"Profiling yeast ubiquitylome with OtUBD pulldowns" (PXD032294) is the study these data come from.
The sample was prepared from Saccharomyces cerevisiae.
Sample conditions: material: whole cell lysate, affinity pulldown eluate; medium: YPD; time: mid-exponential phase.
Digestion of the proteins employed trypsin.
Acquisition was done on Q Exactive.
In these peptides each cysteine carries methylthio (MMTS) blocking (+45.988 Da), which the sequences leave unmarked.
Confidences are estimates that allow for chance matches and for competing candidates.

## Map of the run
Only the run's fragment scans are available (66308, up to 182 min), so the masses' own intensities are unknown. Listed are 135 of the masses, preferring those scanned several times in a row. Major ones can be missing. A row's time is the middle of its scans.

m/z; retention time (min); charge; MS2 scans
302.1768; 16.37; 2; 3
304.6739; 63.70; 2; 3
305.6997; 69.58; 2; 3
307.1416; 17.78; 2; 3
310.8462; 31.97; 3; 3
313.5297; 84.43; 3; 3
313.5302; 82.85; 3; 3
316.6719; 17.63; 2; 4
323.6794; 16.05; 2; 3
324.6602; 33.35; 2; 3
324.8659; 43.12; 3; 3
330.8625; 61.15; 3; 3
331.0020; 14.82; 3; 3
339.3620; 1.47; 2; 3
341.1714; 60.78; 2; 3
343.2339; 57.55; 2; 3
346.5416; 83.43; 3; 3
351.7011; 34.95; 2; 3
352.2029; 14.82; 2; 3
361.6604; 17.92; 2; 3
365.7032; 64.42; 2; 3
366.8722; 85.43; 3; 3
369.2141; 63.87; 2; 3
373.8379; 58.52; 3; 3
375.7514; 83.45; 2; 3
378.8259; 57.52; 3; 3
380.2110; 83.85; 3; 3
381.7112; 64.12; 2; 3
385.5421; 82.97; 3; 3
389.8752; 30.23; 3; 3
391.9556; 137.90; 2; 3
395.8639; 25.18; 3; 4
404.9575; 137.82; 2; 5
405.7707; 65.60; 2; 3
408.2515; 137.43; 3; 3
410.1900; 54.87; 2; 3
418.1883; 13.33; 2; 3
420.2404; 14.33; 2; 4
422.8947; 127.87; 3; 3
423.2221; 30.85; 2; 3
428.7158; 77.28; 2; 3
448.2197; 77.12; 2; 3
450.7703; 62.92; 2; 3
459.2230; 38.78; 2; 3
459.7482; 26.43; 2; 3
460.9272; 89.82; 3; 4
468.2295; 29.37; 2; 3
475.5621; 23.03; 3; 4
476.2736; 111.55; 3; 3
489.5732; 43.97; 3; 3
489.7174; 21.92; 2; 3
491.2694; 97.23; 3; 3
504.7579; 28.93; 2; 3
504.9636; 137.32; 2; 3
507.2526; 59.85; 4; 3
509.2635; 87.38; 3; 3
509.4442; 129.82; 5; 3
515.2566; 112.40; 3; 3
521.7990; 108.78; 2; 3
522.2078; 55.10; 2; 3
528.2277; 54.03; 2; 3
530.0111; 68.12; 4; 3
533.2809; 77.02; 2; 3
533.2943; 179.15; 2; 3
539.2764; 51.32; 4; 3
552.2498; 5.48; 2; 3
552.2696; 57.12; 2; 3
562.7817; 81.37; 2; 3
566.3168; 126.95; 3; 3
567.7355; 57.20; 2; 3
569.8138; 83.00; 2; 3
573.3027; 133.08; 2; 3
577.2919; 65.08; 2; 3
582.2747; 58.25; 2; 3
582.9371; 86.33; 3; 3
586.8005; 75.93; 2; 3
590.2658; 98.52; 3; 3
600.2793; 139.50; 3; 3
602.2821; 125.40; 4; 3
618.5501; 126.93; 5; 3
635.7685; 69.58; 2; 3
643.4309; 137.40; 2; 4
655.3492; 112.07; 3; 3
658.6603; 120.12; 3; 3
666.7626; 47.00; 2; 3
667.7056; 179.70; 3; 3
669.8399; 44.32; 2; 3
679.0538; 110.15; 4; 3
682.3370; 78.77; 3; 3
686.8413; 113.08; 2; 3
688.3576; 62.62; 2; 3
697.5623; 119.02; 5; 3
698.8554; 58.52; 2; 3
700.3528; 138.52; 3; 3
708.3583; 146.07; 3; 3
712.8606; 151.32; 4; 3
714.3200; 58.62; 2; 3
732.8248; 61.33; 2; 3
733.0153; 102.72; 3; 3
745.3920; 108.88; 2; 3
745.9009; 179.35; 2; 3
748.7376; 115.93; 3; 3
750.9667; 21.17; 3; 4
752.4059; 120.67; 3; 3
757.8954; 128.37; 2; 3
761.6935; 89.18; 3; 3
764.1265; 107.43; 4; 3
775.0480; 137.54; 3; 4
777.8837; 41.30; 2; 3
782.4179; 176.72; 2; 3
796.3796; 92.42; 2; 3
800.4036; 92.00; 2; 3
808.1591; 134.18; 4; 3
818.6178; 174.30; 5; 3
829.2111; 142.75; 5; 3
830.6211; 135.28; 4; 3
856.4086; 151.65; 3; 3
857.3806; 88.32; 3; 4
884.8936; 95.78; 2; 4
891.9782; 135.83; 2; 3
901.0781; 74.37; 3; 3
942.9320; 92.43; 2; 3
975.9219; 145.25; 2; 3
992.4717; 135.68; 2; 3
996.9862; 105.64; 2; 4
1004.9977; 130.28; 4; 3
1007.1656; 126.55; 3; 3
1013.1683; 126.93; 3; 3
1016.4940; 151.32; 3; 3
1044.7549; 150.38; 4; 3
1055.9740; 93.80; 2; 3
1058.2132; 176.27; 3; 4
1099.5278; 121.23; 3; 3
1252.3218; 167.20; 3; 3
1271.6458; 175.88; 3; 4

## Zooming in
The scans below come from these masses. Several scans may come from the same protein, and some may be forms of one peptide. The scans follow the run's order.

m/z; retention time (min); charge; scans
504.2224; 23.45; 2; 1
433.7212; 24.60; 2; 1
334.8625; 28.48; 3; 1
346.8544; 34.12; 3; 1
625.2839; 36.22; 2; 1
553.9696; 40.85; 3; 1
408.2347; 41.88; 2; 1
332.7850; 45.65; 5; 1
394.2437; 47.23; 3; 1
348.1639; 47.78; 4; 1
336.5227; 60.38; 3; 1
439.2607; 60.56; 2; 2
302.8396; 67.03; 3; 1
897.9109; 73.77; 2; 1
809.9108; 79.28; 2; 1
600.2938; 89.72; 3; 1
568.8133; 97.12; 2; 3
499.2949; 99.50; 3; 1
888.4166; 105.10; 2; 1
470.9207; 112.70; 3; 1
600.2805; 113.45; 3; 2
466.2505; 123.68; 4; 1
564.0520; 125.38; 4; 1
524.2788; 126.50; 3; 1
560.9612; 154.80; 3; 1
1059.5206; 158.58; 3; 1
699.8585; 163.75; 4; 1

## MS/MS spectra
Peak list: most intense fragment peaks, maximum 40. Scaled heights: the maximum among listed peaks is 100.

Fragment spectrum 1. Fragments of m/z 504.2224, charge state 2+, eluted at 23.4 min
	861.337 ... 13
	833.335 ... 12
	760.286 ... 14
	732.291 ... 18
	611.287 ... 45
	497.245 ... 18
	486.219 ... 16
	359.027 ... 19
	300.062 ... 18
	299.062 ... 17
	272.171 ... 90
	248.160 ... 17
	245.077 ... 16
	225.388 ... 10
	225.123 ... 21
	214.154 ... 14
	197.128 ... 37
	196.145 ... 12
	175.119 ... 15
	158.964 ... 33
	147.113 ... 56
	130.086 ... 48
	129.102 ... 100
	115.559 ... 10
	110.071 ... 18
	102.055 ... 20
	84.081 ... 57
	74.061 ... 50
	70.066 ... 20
Candidates:
1. RPQDNCTK: very strong, 99%
Protein: DnaJ homolog 1, mitochondrial (MDJ1, P35191)
Ions assigned:
y1+	147.113
y2+	248.160
b4+	497.245
b5+	611.287
b6+	760.286
b7+	861.337
y1-H2O+	129.102
y1-NH3+	130.086
y7-H2O+	833.335
a6+	732.291
immonium P	70.066
immonium T	74.061
immonium K-NH3	84.081

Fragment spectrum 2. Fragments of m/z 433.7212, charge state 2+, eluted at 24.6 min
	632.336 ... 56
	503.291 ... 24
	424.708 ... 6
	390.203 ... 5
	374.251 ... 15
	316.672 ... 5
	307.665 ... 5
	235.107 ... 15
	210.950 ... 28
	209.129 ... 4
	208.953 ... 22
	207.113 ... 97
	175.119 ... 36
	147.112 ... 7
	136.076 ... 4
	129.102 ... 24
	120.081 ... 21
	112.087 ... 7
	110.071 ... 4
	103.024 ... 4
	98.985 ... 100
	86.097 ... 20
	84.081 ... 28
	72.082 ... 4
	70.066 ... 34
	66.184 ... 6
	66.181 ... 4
Candidates:
1. SFEEAKR: very strong, 99%
Protein: Phosphoserine aminotransferase (SER1, P33330)
Ions assigned:
y1+	175.119
y3+	374.251
y4+	503.291
y5+	632.336
y5++	316.672
y6++	390.203
b2+	235.107
y5-H2O++	307.665
a2+	207.113
immonium K-NH3	84.081
immonium R-NH3	112.087
immonium F	120.081

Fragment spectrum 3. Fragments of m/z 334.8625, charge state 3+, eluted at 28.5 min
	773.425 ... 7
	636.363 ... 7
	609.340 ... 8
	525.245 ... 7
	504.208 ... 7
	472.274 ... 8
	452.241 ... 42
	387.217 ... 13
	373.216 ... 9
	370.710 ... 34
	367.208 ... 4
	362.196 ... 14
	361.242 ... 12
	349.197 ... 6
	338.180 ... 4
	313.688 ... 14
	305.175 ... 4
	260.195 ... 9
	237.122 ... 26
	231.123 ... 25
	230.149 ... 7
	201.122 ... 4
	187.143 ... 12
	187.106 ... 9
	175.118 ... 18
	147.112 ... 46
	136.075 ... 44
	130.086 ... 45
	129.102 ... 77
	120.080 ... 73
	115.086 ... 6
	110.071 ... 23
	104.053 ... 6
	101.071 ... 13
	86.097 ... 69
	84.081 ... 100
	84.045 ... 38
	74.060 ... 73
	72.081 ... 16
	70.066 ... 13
Candidates:
1. TKHFQTIK: very strong, 99%
Protein: Large subunit GTPase 1 (LSG1, P53145)
Ions assigned:
y1+	147.112
y1++	74.060
y2+	260.195
y3+	361.242
y5+	636.363
y6+	773.425
y6++	387.217
b2+	230.149
b3+	367.208
y1-H2O+	129.102
y1-NH3+	130.086
y4-NH3+	472.274
b3-H2O+	349.197
immonium Q-NH3	84.045
immonium K-NH3	84.081
immonium L/I	86.097
immonium Q	101.071
immonium H	110.071
immonium F	120.080

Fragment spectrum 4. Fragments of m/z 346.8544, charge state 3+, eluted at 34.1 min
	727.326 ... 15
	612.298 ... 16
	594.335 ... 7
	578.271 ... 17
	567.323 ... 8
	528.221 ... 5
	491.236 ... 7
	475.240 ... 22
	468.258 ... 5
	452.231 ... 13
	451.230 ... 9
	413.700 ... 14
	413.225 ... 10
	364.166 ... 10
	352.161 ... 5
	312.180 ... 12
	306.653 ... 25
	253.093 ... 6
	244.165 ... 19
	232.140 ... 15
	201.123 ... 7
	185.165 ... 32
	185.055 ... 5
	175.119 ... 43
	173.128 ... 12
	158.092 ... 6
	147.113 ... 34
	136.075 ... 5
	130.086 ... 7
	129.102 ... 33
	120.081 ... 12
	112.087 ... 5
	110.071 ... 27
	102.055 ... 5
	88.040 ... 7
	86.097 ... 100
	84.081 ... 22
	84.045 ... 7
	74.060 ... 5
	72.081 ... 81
Candidates:
1. VIVDHYHR: very strong, 99%
Protein: Cell division control protein 1 (CDC1, P40986)
Ions assigned:
y1+	175.119
y2+	312.180
y3+	475.240
y4+	612.298
y4++	306.653
y5+	727.326
y5++	364.166
y6++	413.700
y1-NH3+	158.092
a2+	185.165
int DH	253.093
int VDH	352.161
immonium V	72.081
immonium L/I	86.097
immonium D	88.040
immonium H	110.071
immonium R-NH3	112.087
immonium Y	136.075

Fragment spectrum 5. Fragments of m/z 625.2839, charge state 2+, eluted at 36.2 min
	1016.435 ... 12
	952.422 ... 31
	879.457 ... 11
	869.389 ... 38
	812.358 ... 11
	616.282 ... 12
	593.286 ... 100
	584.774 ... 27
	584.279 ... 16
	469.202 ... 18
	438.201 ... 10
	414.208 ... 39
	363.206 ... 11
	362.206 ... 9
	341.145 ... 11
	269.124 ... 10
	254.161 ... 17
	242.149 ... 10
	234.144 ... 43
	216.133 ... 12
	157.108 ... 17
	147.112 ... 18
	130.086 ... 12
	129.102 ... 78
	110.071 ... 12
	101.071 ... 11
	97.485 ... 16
Candidates:
1. RPEWNEGM[Oxidation]SK: very strong, 99%
Protein: Large subunit GTPase 1 (LSG1, P53145)
Ions assigned:
y1+	147.112
y2+	234.144
y4+	438.201
y6++	341.145
b2+	254.161
b6+	812.358
b7+	869.389
y1-H2O+	129.102
y1-NH3+	130.086
y2-H2O+	216.133
b8-CH4SO+	952.422
parent-CH4SO++	593.286
parent-H2O++	616.282

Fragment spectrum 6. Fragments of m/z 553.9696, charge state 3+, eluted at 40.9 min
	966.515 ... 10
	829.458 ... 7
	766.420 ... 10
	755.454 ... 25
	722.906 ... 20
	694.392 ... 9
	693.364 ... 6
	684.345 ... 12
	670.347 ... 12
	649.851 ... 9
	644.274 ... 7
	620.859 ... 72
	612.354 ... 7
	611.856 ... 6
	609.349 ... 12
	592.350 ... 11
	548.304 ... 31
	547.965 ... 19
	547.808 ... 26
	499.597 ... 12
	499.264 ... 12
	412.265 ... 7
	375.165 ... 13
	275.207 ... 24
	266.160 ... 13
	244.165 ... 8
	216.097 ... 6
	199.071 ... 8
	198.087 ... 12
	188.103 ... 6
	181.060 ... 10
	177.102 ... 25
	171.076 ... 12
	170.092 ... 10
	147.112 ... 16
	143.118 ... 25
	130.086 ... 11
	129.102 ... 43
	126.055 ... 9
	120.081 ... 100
Candidates:
1. QSGFGGQTK[Methyl]PVFHKK: strong, 85%
Protein: Large ribosomal subunit protein eL42A (RPL42A, P0CX27)
Ions assigned:
y1+	147.112
y2+	275.207
y3+	412.265
y6+	755.454
y10++	592.350
y11++	620.859
y12++	694.392
y13++	722.906
y14++	766.420
b2+	216.097
y1-H2O+	129.102
y1-NH3+	130.086
y11-H2O++	611.856
b2-H2O+	198.087
b2-NH3+	199.071
b7-H2O+	644.274
b13-H2O++	684.345
a2+	188.103
parent-H2O+++	547.965
int TK[Methyl]	244.165
int HK	266.160
int PVFHK	609.349
immonium F	120.081
parent-H2O+++ M+1	548.304
y11-H2O++ M+1	612.354

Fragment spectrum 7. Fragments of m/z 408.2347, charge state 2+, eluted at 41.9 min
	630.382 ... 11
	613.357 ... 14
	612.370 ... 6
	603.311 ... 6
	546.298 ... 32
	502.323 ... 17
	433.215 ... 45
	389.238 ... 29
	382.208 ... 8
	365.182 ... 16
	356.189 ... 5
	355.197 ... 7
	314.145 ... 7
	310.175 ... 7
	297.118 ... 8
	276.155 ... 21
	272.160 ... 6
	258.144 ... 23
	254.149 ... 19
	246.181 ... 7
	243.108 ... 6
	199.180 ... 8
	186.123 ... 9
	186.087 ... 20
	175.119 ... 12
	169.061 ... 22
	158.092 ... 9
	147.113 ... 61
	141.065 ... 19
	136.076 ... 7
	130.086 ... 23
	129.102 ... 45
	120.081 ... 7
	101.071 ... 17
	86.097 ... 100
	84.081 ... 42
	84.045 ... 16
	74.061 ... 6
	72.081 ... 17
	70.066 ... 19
Candidates:
1. ANQLLEK: very strong, 99%
Protein: Large subunit GTPase 1 (LSG1, P53145)
Ions assigned:
y1+	147.113
y2+	276.155
y3+	389.238
y4+	502.323
y5+	630.382
b2+	186.087
b3+	314.145
y1-H2O+	129.102
y1-NH3+	130.086
y2-H2O+	258.144
y5-H2O+	612.370
y5-NH3+	613.357
b2-NH3+	169.061
b3-NH3+	297.118
a2+	158.092
int NQ	243.108
immonium E-H2O	84.045
immonium K-NH3	84.081
immonium L/I	86.097
immonium Q	101.071

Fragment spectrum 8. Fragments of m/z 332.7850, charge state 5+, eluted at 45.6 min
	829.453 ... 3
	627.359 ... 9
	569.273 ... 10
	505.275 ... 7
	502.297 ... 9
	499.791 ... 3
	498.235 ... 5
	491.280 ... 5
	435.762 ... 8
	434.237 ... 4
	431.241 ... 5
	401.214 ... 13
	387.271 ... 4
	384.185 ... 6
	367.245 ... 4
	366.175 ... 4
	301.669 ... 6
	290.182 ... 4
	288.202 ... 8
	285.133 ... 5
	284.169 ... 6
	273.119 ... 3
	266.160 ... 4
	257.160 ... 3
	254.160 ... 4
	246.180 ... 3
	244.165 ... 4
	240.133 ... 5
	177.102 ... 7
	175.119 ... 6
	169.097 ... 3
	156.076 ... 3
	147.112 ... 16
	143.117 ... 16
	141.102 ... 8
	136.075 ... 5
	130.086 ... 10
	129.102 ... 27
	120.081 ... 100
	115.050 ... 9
Candidates:
1. KQSGFGGQTK[Methyl]PVFHK: strong, 85%
Protein: Large ribosomal subunit protein eL42A (RPL42A, P0CX27)
Ions assigned:
y1+	147.112
y2+	284.169
y3+	431.241
y5+	627.359
y7++	435.762
y8++	499.791
b2+	257.160
b4+	401.214
y1-H2O+	129.102
y1-NH3+	130.086
y2-H2O+	266.160
y8-NH3++	491.280
b2-NH3+	240.133
b2-H2O++	120.081
b4-NH3+	384.185
int GG	115.050
int TK[Methyl]	244.165
int QSG	273.119
int FH	285.133

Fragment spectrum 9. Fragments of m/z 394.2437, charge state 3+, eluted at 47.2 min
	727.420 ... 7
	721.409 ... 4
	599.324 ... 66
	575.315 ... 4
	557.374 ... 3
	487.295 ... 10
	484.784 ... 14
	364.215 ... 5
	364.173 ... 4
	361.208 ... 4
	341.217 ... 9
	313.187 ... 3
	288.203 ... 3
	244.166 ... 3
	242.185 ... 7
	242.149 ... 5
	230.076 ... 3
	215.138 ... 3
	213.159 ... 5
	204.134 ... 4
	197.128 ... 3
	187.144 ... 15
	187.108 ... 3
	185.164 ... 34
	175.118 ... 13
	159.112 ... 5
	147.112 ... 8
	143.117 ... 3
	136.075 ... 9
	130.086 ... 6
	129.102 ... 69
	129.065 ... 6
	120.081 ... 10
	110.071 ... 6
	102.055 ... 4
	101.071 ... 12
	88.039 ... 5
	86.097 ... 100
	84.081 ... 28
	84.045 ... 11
Candidates:
1. VIGALKPQQAR: very strong, 99%
Protein: AP-2 complex subunit beta (APL1, P27351)
Ions assigned:
y1+	175.118
y5+	599.324
y6+	727.420
y6++	364.215
y9++	484.784
b2+	213.159
b4+	341.217
a2+	185.164
a3+	242.185
int GA	129.065
int IGA	242.149
immonium Q-NH3	84.045
immonium K-NH3	84.081
immonium L/I	86.097
immonium Q	101.071

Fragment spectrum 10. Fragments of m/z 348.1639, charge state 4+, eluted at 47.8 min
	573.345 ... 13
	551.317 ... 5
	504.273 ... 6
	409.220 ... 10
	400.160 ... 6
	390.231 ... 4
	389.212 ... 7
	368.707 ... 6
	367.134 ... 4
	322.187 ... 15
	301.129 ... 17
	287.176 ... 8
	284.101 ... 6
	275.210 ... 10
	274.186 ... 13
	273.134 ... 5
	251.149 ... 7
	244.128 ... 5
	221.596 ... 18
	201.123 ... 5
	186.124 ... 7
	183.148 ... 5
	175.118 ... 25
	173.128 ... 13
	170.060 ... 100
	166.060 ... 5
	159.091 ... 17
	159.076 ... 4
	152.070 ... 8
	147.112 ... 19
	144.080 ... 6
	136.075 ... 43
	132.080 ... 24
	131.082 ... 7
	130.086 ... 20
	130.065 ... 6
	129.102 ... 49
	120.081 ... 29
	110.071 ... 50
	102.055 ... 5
Candidates:
1. WYHFDHNDKK: strong, 90%
Protein: Proteasome subunit beta type-6 (PRE7, P23724)
Ions assigned:
y1+	147.112
y2+	275.210
y3+	390.231
y4+	504.273
y1-H2O+	129.102
y1-NH3+	130.086
y4-NH3++	244.128
int DHN	367.134
int HFD	400.160
immonium H	110.071
immonium F	120.081
immonium Y	136.075
immonium W	159.091

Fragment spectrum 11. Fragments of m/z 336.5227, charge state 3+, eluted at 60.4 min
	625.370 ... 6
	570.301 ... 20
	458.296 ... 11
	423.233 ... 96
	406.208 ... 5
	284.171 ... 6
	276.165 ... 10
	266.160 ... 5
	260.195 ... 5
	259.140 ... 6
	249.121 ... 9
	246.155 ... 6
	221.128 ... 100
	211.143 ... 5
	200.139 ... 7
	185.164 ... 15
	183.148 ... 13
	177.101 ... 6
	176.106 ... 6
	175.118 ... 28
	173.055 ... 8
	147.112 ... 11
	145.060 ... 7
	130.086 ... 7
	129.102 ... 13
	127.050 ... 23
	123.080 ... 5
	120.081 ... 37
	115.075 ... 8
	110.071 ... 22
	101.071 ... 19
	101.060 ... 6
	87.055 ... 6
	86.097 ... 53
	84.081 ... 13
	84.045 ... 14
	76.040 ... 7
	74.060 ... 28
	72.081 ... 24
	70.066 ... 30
Candidates:
1. GDPIEIVHK: very strong, 99%
Protein: DnaJ homolog 1, mitochondrial (MDJ1, P35191)
Ions assigned:
y1+	147.112
y1++	74.060
y2+	284.171
y5+	625.370
b2+	173.055
y1-H2O+	129.102
y1-NH3+	130.086
y2-H2O+	266.160
a2+	145.060
immonium P	70.066
immonium V	72.081
immonium E-H2O	84.045
immonium K-NH3	84.081
immonium L/I	86.097
immonium H	110.071

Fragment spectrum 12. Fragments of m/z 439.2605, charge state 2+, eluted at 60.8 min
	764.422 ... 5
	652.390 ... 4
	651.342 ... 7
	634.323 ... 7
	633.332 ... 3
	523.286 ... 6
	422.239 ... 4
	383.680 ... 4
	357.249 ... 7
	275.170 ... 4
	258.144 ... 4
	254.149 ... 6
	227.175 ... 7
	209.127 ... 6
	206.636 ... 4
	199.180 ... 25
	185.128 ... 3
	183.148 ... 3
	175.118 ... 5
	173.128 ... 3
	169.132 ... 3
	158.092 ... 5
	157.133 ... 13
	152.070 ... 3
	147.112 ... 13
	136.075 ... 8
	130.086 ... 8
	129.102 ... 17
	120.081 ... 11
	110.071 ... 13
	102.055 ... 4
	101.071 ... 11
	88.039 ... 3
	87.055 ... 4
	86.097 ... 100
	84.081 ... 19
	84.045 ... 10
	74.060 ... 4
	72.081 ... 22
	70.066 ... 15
Candidates:
1. LLQTFQK: very strong, 99%
Protein: Translation machinery-associated protein 64 (TMA64, Q04600)
Ions assigned:
y1+	147.112
y2+	275.170
y3+	422.239
y4+	523.286
y5+	651.342
y6+	764.422
b2+	227.175
y1-H2O+	129.102
y1-NH3+	130.086
y2-NH3+	258.144
y5-H2O+	633.332
y5-NH3+	634.323
a2+	199.180
immonium T	74.060
immonium Q-NH3	84.045
immonium K-NH3	84.081
immonium L/I	86.097
immonium Q	101.071
immonium F	120.081

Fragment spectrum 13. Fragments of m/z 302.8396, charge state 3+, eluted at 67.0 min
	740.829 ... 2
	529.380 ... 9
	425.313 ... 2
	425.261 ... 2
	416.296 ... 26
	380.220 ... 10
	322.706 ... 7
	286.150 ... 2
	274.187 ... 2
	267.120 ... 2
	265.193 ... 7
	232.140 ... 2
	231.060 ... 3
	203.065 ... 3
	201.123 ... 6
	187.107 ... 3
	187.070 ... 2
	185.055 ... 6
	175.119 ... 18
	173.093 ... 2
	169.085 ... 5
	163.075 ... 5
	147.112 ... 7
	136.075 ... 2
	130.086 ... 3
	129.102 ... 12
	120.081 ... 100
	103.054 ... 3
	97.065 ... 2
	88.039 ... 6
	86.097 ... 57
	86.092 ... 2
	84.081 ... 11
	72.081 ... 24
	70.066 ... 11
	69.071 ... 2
Candidates:
1. FDDILKR: very strong, 99%
Protein: Transcription factor (UGA3, A6ZXG0)
Ions assigned:
y1+	175.119
y3+	416.296
y4+	529.380
y4++	265.193
y5++	322.706
y6++	380.220
int DD-CO	203.065
int DD	231.060
immonium K-NH3	84.081
immonium L/I	86.097
immonium D	88.039
immonium F	120.081

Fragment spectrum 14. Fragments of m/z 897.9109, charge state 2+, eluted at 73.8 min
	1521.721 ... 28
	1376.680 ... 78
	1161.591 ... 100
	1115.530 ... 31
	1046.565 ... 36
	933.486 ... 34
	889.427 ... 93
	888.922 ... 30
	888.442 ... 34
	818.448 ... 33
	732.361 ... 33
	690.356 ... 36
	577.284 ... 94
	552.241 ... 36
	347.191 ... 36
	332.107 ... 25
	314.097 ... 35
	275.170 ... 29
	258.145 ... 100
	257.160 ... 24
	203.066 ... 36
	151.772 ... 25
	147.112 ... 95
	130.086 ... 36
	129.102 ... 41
Candidates:
1. DSESSQDLDKLTEAEK: strong, 90%
Protein: Tyrosine-protein phosphatase YVH1 (YVH1, Q02256)
Ions assigned:
y1+	147.112
y3+	347.191
y5+	577.284
y6+	690.356
y7+	818.448
y8+	933.486
y9+	1046.565
y10+	1161.591
y12+	1376.680
y13++	732.361
b2+	203.066
b3+	332.107
y1-H2O+	129.102
y1-NH3+	130.086
y2-H2O+	258.145
b3-H2O+	314.097

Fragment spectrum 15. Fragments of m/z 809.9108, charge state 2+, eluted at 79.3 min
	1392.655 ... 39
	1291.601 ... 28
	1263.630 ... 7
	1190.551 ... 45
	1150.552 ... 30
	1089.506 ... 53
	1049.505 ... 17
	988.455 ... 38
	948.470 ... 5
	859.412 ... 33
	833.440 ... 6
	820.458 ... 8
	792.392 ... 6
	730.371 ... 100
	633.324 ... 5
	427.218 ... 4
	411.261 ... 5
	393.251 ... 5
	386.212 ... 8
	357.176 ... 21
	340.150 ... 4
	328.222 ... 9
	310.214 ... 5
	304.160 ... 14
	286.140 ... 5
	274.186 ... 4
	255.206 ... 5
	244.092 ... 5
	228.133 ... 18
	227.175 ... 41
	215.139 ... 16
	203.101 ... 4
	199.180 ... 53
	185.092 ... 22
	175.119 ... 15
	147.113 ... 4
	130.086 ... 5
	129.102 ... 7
Candidates:
1. ILTTTTEEPSLEER: very strong, 99%
Protein: Transcription factor (UGA3, A6ZXG0)
Ions assigned:
y1+	175.119
y2+	304.160
y5+	633.324
y6+	730.371
y7+	859.412
y8+	988.455
y9+	1089.506
y10+	1190.551
y11+	1291.601
y12+	1392.655
b2+	227.175
b3+	328.222
b3-H2O+	310.214
b4-H2O+	411.261
a2+	199.180
int PS	185.092
int TT	203.101
int LT	215.139
int EPSL	427.218

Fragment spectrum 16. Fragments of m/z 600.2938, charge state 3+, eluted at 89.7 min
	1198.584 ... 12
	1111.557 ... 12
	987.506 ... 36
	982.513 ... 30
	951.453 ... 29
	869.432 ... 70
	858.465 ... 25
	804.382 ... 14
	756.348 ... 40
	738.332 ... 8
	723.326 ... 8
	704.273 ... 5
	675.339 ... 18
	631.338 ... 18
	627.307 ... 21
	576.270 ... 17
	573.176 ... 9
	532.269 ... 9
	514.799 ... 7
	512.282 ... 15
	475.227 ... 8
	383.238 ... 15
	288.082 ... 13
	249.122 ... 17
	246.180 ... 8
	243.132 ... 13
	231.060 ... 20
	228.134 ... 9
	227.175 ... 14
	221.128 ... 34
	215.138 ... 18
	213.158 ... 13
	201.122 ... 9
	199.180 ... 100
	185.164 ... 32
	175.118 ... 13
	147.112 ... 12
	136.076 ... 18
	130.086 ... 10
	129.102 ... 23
Candidates:
1. LIDDGSSEILEDEHVK: very strong, 99%
Protein: Protein THP3 (THP3, Q12049)
Ions assigned:
y1+	147.112
y2+	246.180
y3+	383.238
y4+	512.282
y5+	627.307
y6+	756.348
y7+	869.432
y8+	982.513
y9+	1111.557
y10+	1198.584
b2+	227.175
y1-H2O+	129.102
y1-NH3+	130.086
y6-H2O+	738.332
a2+	199.180
int EI-CO	215.138
int DD	231.060
int EI	243.132
int DDG	288.082
Probable second peptide in the scan: TFFEVTGENR (2+), giving y1+ 175.118, b2+ 249.122, y4+ 475.227, y5+ 576.270, y6+ 675.339, y7+ 804.382, y8+ 951.453

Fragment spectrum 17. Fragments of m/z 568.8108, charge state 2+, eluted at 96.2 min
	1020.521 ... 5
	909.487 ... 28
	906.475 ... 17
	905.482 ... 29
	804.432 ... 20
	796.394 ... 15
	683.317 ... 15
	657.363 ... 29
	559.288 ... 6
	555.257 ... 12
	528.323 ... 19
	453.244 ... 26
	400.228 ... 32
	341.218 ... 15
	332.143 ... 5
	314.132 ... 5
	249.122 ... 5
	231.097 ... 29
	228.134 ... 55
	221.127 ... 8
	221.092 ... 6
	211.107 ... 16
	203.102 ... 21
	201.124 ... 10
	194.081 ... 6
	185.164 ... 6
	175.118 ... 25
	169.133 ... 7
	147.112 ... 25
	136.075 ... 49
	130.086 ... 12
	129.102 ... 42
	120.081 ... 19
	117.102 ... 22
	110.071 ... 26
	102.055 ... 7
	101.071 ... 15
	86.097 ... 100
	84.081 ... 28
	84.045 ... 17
Candidates:
1. VQLIQNYMK: very strong, 99%
Protein: Protein THP3 (THP3, Q12049)
Ions assigned:
y1+	147.112
y4+	555.257
y5+	683.317
y6+	796.394
y7+	909.487
b2+	228.134
b3+	341.218
y1-H2O+	129.102
y1-NH3+	130.086
y8-NH3+	1020.521
b2-NH3+	211.107
immonium Q-NH3	84.045
immonium K-NH3	84.081
immonium L/I	86.097
immonium Q	101.071
immonium Y	136.075

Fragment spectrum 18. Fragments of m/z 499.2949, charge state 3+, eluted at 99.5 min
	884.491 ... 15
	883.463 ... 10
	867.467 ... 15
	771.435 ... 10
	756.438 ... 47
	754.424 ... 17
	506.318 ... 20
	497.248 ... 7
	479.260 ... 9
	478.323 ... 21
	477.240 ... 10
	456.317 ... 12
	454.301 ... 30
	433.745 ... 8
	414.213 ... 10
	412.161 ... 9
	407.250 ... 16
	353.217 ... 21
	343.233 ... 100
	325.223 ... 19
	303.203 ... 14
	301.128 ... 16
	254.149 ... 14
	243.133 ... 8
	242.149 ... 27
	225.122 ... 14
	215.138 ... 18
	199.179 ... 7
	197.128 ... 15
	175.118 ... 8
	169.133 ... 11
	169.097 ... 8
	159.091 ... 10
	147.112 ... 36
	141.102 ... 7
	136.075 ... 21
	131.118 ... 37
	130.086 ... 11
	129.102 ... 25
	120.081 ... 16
Candidates:
1. RLHVPAEVIFNAK picked at isotope +2: moderate, 70%
Protein: Phosphoserine aminotransferase (SER1, P33330), if the peptide is right
Ions assigned:
y1+	147.112
y4+	479.260
b3+	407.250
b4+	506.318
y1-H2O+	129.102
y1-NH3+	130.086
a4+	478.323
immonium F	120.081

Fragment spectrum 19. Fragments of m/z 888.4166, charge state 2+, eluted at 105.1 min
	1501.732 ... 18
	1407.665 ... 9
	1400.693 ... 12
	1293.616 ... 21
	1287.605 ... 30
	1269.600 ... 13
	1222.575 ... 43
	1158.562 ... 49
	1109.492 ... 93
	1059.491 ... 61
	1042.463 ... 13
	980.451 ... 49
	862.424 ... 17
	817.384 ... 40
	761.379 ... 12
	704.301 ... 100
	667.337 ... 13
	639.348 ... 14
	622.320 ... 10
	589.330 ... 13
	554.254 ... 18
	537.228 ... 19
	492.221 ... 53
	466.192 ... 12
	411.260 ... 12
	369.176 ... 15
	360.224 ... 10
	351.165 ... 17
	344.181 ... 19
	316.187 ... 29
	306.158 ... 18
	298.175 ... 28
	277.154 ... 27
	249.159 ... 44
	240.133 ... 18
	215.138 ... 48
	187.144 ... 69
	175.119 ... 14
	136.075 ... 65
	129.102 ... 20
Candidates:
1. [Gln->pyro-Glu]-QKENAIEYLPDGEMR: very strong, 99%
Protein: Large subunit GTPase 1 (LSG1, P53145)
Ions assigned:
y1+	175.119
y2+	306.158
y4+	492.221
y6+	704.301
y7+	817.384
y8+	980.451
y9+	1109.492
y10+	1222.575
y11+	1293.616
y12+	1407.665
b2+	240.133
b3+	369.176
b5+	554.254
b6+	667.337
b3-H2O+	351.165
b4-NH3+	466.192
b5-NH3+	537.228
a6+	639.348
int YL-CO	249.159
int YL	277.154
immonium Y	136.075

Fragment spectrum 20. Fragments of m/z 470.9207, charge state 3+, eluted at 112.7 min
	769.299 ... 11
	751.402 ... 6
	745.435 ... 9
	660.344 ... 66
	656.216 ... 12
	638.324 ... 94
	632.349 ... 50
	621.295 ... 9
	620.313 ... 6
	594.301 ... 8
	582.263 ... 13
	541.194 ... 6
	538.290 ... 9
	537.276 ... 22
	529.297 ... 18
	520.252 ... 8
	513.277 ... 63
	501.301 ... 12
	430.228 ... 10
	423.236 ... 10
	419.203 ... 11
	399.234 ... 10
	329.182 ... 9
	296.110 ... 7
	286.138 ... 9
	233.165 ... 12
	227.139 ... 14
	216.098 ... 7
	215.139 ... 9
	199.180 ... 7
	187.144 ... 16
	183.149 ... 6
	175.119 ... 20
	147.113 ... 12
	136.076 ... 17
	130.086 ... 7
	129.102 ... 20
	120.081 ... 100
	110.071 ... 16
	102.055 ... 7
Candidates:
1. RLENFITNTFR: very strong, 99%
Protein: DnaJ homolog 1, mitochondrial (MDJ1, P35191)
Ions assigned:
y1+	175.119
y3+	423.236
y4+	537.276
y5+	638.324
y6+	751.402
b3+	399.234
b4+	513.277
b5+	660.344
y4-NH3+	520.252
y5-H2O+	620.313
y5-NH3+	621.295
a5+	632.349
int IT-CO	187.144
int IT	215.139
int TN	216.098
int ITN	329.182
int ITNT	430.228
immonium E	102.055
immonium F	120.081

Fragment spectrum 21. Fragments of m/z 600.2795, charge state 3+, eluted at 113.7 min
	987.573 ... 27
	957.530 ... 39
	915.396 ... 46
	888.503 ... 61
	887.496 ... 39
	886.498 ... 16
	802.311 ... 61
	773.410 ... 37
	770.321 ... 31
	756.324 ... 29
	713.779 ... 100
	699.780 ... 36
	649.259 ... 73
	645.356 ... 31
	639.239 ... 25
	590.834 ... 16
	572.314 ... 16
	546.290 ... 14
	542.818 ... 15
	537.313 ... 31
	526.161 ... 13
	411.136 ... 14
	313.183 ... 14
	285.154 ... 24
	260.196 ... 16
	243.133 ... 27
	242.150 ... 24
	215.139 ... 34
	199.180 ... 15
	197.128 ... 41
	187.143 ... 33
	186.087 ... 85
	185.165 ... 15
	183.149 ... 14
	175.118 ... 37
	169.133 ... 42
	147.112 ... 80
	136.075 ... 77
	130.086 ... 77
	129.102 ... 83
Candidates:
1. SPTKETEELCM[Oxidation]DLLK: very weak, 25%
2. KDNEKENFDSNM[Oxidation]AIK: very weak, 5%
The fragments do not clearly separate these candidates.
Protein: AP-2 complex subunit beta (APL1, P27351), if the peptide is right
Ions assigned, assuming the first:
y1+	147.112
y2+	260.196
y3++	187.143
b12++	713.779
b13++	770.321
y1-H2O+	129.102
y1-NH3+	130.086

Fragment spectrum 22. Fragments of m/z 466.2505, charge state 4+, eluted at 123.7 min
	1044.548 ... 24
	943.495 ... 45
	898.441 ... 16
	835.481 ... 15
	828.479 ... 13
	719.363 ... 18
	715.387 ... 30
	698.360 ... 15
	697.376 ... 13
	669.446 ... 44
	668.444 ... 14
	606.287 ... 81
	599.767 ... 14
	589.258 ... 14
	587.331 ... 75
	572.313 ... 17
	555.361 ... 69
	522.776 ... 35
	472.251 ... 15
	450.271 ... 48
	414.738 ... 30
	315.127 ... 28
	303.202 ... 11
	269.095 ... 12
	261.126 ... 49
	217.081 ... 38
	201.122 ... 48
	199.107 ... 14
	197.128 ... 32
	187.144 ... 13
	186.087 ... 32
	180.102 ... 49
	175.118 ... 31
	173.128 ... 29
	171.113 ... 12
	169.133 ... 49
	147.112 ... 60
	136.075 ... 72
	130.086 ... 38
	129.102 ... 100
Candidates:
1. YKANEIVTDLQHFGVK: very strong, 99%
Protein: AP-2 complex subunit beta (APL1, P27351)
Ions assigned:
y1+	147.112
y3+	303.202
y4+	450.271
y5+	587.331
y6+	715.387
y7+	828.479
y7++	414.738
y8+	943.495
y8++	472.251
y9+	1044.548
y9++	522.776
y10++	572.313
b5+	606.287
b6+	719.363
y1-H2O+	129.102
y1-NH3+	130.086
y6-NH3+	698.360
b5-NH3+	589.258
int VT-CO	173.128
int AN	186.087
int VT	201.122
int TD	217.081
int ANE	315.127
immonium Y	136.075

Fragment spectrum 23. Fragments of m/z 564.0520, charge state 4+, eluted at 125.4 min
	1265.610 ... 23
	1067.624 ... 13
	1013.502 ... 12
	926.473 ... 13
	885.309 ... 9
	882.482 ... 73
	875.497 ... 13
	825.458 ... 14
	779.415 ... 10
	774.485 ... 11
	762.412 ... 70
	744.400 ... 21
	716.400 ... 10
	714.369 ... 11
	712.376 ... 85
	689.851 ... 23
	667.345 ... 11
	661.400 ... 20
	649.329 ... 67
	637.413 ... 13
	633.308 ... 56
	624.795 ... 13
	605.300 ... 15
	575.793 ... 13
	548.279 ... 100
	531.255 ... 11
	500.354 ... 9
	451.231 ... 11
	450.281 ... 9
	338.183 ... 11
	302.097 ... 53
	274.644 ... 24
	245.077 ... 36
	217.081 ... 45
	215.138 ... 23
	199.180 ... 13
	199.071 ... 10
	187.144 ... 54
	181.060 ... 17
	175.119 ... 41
Candidates:
1. KLAHLQESNEDLLLTPFER: very strong, 99%
Protein: Large subunit GTPase 1 (LSG1, P53145)
Ions assigned:
y1+	175.119
y3+	451.231
y4+	548.279
y4++	274.644
y5+	649.329
y6+	762.412
y7+	875.497
b4+	450.281
b10++	575.793
b11+	1265.610
b11++	633.308
b12++	689.851
y4-NH3+	531.255
y6-H2O+	744.400
b11-NH3++	624.795
int LT-CO	187.144
int ES-H2O	199.071
int LT	215.138
int ES	217.081
int ED	245.077

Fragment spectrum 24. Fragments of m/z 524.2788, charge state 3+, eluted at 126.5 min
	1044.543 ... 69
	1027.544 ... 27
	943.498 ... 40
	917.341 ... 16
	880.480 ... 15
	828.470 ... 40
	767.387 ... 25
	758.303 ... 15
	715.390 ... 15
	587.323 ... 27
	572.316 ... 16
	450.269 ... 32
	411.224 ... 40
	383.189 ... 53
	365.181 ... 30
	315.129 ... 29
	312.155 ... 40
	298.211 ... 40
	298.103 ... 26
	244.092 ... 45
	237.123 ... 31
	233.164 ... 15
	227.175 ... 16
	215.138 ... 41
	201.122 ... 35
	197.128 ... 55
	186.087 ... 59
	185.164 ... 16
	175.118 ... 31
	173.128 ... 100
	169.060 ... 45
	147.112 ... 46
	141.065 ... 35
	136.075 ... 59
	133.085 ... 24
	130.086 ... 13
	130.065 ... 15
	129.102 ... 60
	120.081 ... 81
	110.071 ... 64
Relative to scan 22, this peptide measures about 291.16 Da lighter. Recurring here: scan 22's y1+, y4+, y5+, y6+, y7+, y8+ and y9+. Moved by the same mass: that scan's b5+ to 315.129 (b3+ here).
Candidates:
1. ANEIVTDLQHFGVK: very strong, 99%
Protein: AP-2 complex subunit beta (APL1, P27351)
Ions assigned:
y1+	147.112
y4+	450.269
y5+	587.323
y6+	715.390
y7+	828.470
y8+	943.498
y9+	1044.543
b2+	186.087
b3+	315.129
y1-H2O+	129.102
y1-NH3+	130.086
b2-NH3+	169.060
b3-NH3+	298.103
int VT-CO	173.128
int VT	201.122
int NE	244.092
immonium H	110.071
immonium F	120.081

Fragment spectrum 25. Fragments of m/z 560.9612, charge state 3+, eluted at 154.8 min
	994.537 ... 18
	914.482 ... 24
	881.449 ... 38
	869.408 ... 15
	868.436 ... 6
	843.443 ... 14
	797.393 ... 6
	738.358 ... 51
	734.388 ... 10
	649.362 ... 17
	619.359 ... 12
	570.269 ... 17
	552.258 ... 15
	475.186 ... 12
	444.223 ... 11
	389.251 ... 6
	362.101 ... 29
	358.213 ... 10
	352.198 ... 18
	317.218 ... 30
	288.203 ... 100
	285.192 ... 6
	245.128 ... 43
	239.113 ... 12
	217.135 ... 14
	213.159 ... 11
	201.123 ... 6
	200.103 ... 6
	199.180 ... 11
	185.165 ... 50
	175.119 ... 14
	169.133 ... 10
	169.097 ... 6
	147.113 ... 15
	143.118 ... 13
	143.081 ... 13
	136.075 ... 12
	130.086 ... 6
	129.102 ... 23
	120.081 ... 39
Candidates:
1. VIMDDLLFDMVNKK: very strong, 99%
Protein: Translation machinery-associated protein 64 (TMA64, Q04600)
Ions assigned:
y1+	147.113
y3+	389.251
y5+	619.359
y6+	734.388
y7+	881.449
y8+	994.537
b2+	213.159
y1-H2O+	129.102
y1-NH3+	130.086
a2+	185.165
int MDD	362.101
int IMDD	475.186
immonium F	120.081

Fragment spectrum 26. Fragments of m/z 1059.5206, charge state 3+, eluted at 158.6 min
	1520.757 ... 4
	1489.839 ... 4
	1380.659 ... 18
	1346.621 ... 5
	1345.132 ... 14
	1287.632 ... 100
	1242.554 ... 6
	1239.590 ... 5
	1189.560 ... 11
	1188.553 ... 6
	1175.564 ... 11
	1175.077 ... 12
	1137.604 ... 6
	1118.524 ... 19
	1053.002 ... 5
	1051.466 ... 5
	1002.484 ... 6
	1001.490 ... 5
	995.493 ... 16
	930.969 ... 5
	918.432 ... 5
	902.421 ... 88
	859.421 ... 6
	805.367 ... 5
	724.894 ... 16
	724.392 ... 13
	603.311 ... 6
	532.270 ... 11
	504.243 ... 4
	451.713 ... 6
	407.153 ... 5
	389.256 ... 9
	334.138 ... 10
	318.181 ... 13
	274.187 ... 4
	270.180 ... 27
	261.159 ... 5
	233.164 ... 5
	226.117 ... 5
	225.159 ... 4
Candidates:
1. VGLFADPQIMDEYSYPGRPQIVNYFTR: strong, 90%
Protein: Cell division control protein 1 (CDC1, P40986)
Ions assigned:
y9+	1137.604
y12++	724.392
y15++	930.969
y16++	995.493
y17++	1053.002
y18++	1118.524
y19++	1175.077
y21++	1287.632
y22++	1345.132
y23++	1380.659
b3+	270.180
b6+	603.311
b21++	1189.560
int PQ	226.117
int LF-CO	233.164
int LF	261.159
int GLF	318.181
int FAD	334.138
y12++ M+1	724.894

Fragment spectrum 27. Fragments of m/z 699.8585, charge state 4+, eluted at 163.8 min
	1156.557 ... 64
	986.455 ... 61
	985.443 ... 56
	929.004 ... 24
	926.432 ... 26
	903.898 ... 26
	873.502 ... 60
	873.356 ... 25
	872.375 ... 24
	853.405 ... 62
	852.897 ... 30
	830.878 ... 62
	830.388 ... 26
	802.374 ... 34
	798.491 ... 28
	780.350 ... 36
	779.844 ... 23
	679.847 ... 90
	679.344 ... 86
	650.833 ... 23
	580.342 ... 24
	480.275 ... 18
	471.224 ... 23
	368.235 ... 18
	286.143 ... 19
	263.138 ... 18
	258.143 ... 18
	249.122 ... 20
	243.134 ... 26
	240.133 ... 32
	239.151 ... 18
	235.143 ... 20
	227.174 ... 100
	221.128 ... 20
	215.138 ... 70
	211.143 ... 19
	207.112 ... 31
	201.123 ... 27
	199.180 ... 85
Candidates: no peptide assigned

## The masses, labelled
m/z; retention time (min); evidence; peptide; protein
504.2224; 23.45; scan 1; RPQDNCTK; MDJ1
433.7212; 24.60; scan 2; SFEEAKR; SER1
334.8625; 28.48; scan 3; TKHFQTIK; LSG1
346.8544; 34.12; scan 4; VIVDHYHR; CDC1
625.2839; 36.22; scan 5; RPEWNEGM[Oxidation]SK; LSG1
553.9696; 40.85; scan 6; QSGFGGQTK[Methyl]PVFHKK; RPL42A
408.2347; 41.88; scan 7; ANQLLEK; LSG1
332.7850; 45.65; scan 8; KQSGFGGQTK[Methyl]PVFHK; RPL42A
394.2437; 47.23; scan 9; VIGALKPQQAR; APL1
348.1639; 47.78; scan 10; WYHFDHNDKK; PRE7
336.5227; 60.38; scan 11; GDPIEIVHK; MDJ1
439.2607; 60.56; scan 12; LLQTFQK; TMA64
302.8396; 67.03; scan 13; FDDILKR; UGA3
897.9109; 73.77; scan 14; DSESSQDLDKLTEAEK; YVH1
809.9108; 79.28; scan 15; ILTTTTEEPSLEER; UGA3
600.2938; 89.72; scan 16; LIDDGSSEILEDEHVK; THP3
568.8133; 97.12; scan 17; VQLIQNYMK; THP3
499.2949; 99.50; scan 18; RLHVPAEVIFNAK picked at isotope +2 (uncertain); SER1, if the peptide is right
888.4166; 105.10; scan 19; [Gln->pyro-Glu]-QKENAIEYLPDGEMR; LSG1
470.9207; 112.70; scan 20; RLENFITNTFR; MDJ1
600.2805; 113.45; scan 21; SPTKETEELCM[Oxidation]DLLK (only a guess); APL1, if the peptide is right
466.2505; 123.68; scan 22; YKANEIVTDLQHFGVK; APL1
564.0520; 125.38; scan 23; KLAHLQESNEDLLLTPFER; LSG1
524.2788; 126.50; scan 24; ANEIVTDLQHFGVK; APL1
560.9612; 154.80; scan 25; VIMDDLLFDMVNKK; TMA64
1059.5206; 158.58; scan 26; VGLFADPQIMDEYSYPGRPQIVNYFTR; CDC1
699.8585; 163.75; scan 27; unassigned; -

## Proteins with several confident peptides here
- Scans 1, 11 and 20: 3 peptides of DnaJ homolog 1, mitochondrial (MDJ1, P35191). These scans cover residues 199-207, 280-287 and 493-503 of its 511 residues.
- Scans 3, 5, 7, 19 and 23: 5 peptides of Large subunit GTPase 1 (LSG1, P53145). These scans cover residues 38-52, 139-148, 165-183, 268-274 and 371-378 of its 640 residues.
- Scans 4 and 26: 2 peptides of Cell division control protein 1 (CDC1, P40986). These scans cover residues 90-124 of its 491 residues.
- Scans 6 and 8: 2 peptides of Large ribosomal subunit protein eL42A (RPL42A, P0CX27). These scans cover residues 46-61 of its 106 residues.
- Scans 9, 22 and 24: 3 peptides of AP-2 complex subunit beta (APL1, P27351). These scans cover residues 10-25 and 82-92 of its 700 residues. Scan 21 may belong here too.
- Scans 12 and 25: 2 peptides of Translation machinery-associated protein 64 (TMA64, Q04600). These scans cover residues 22-28 and 412-425 of its 565 residues.
- Scans 13 and 15: 2 peptides of Transcription factor (UGA3, A6ZXG0). These scans cover residues 257-270 and 479-485 of its 528 residues.
- Scans 16 and 17: 2 peptides of Protein THP3 (THP3, Q12049). These scans cover residues 328-343 and 452-460 of its 470 residues.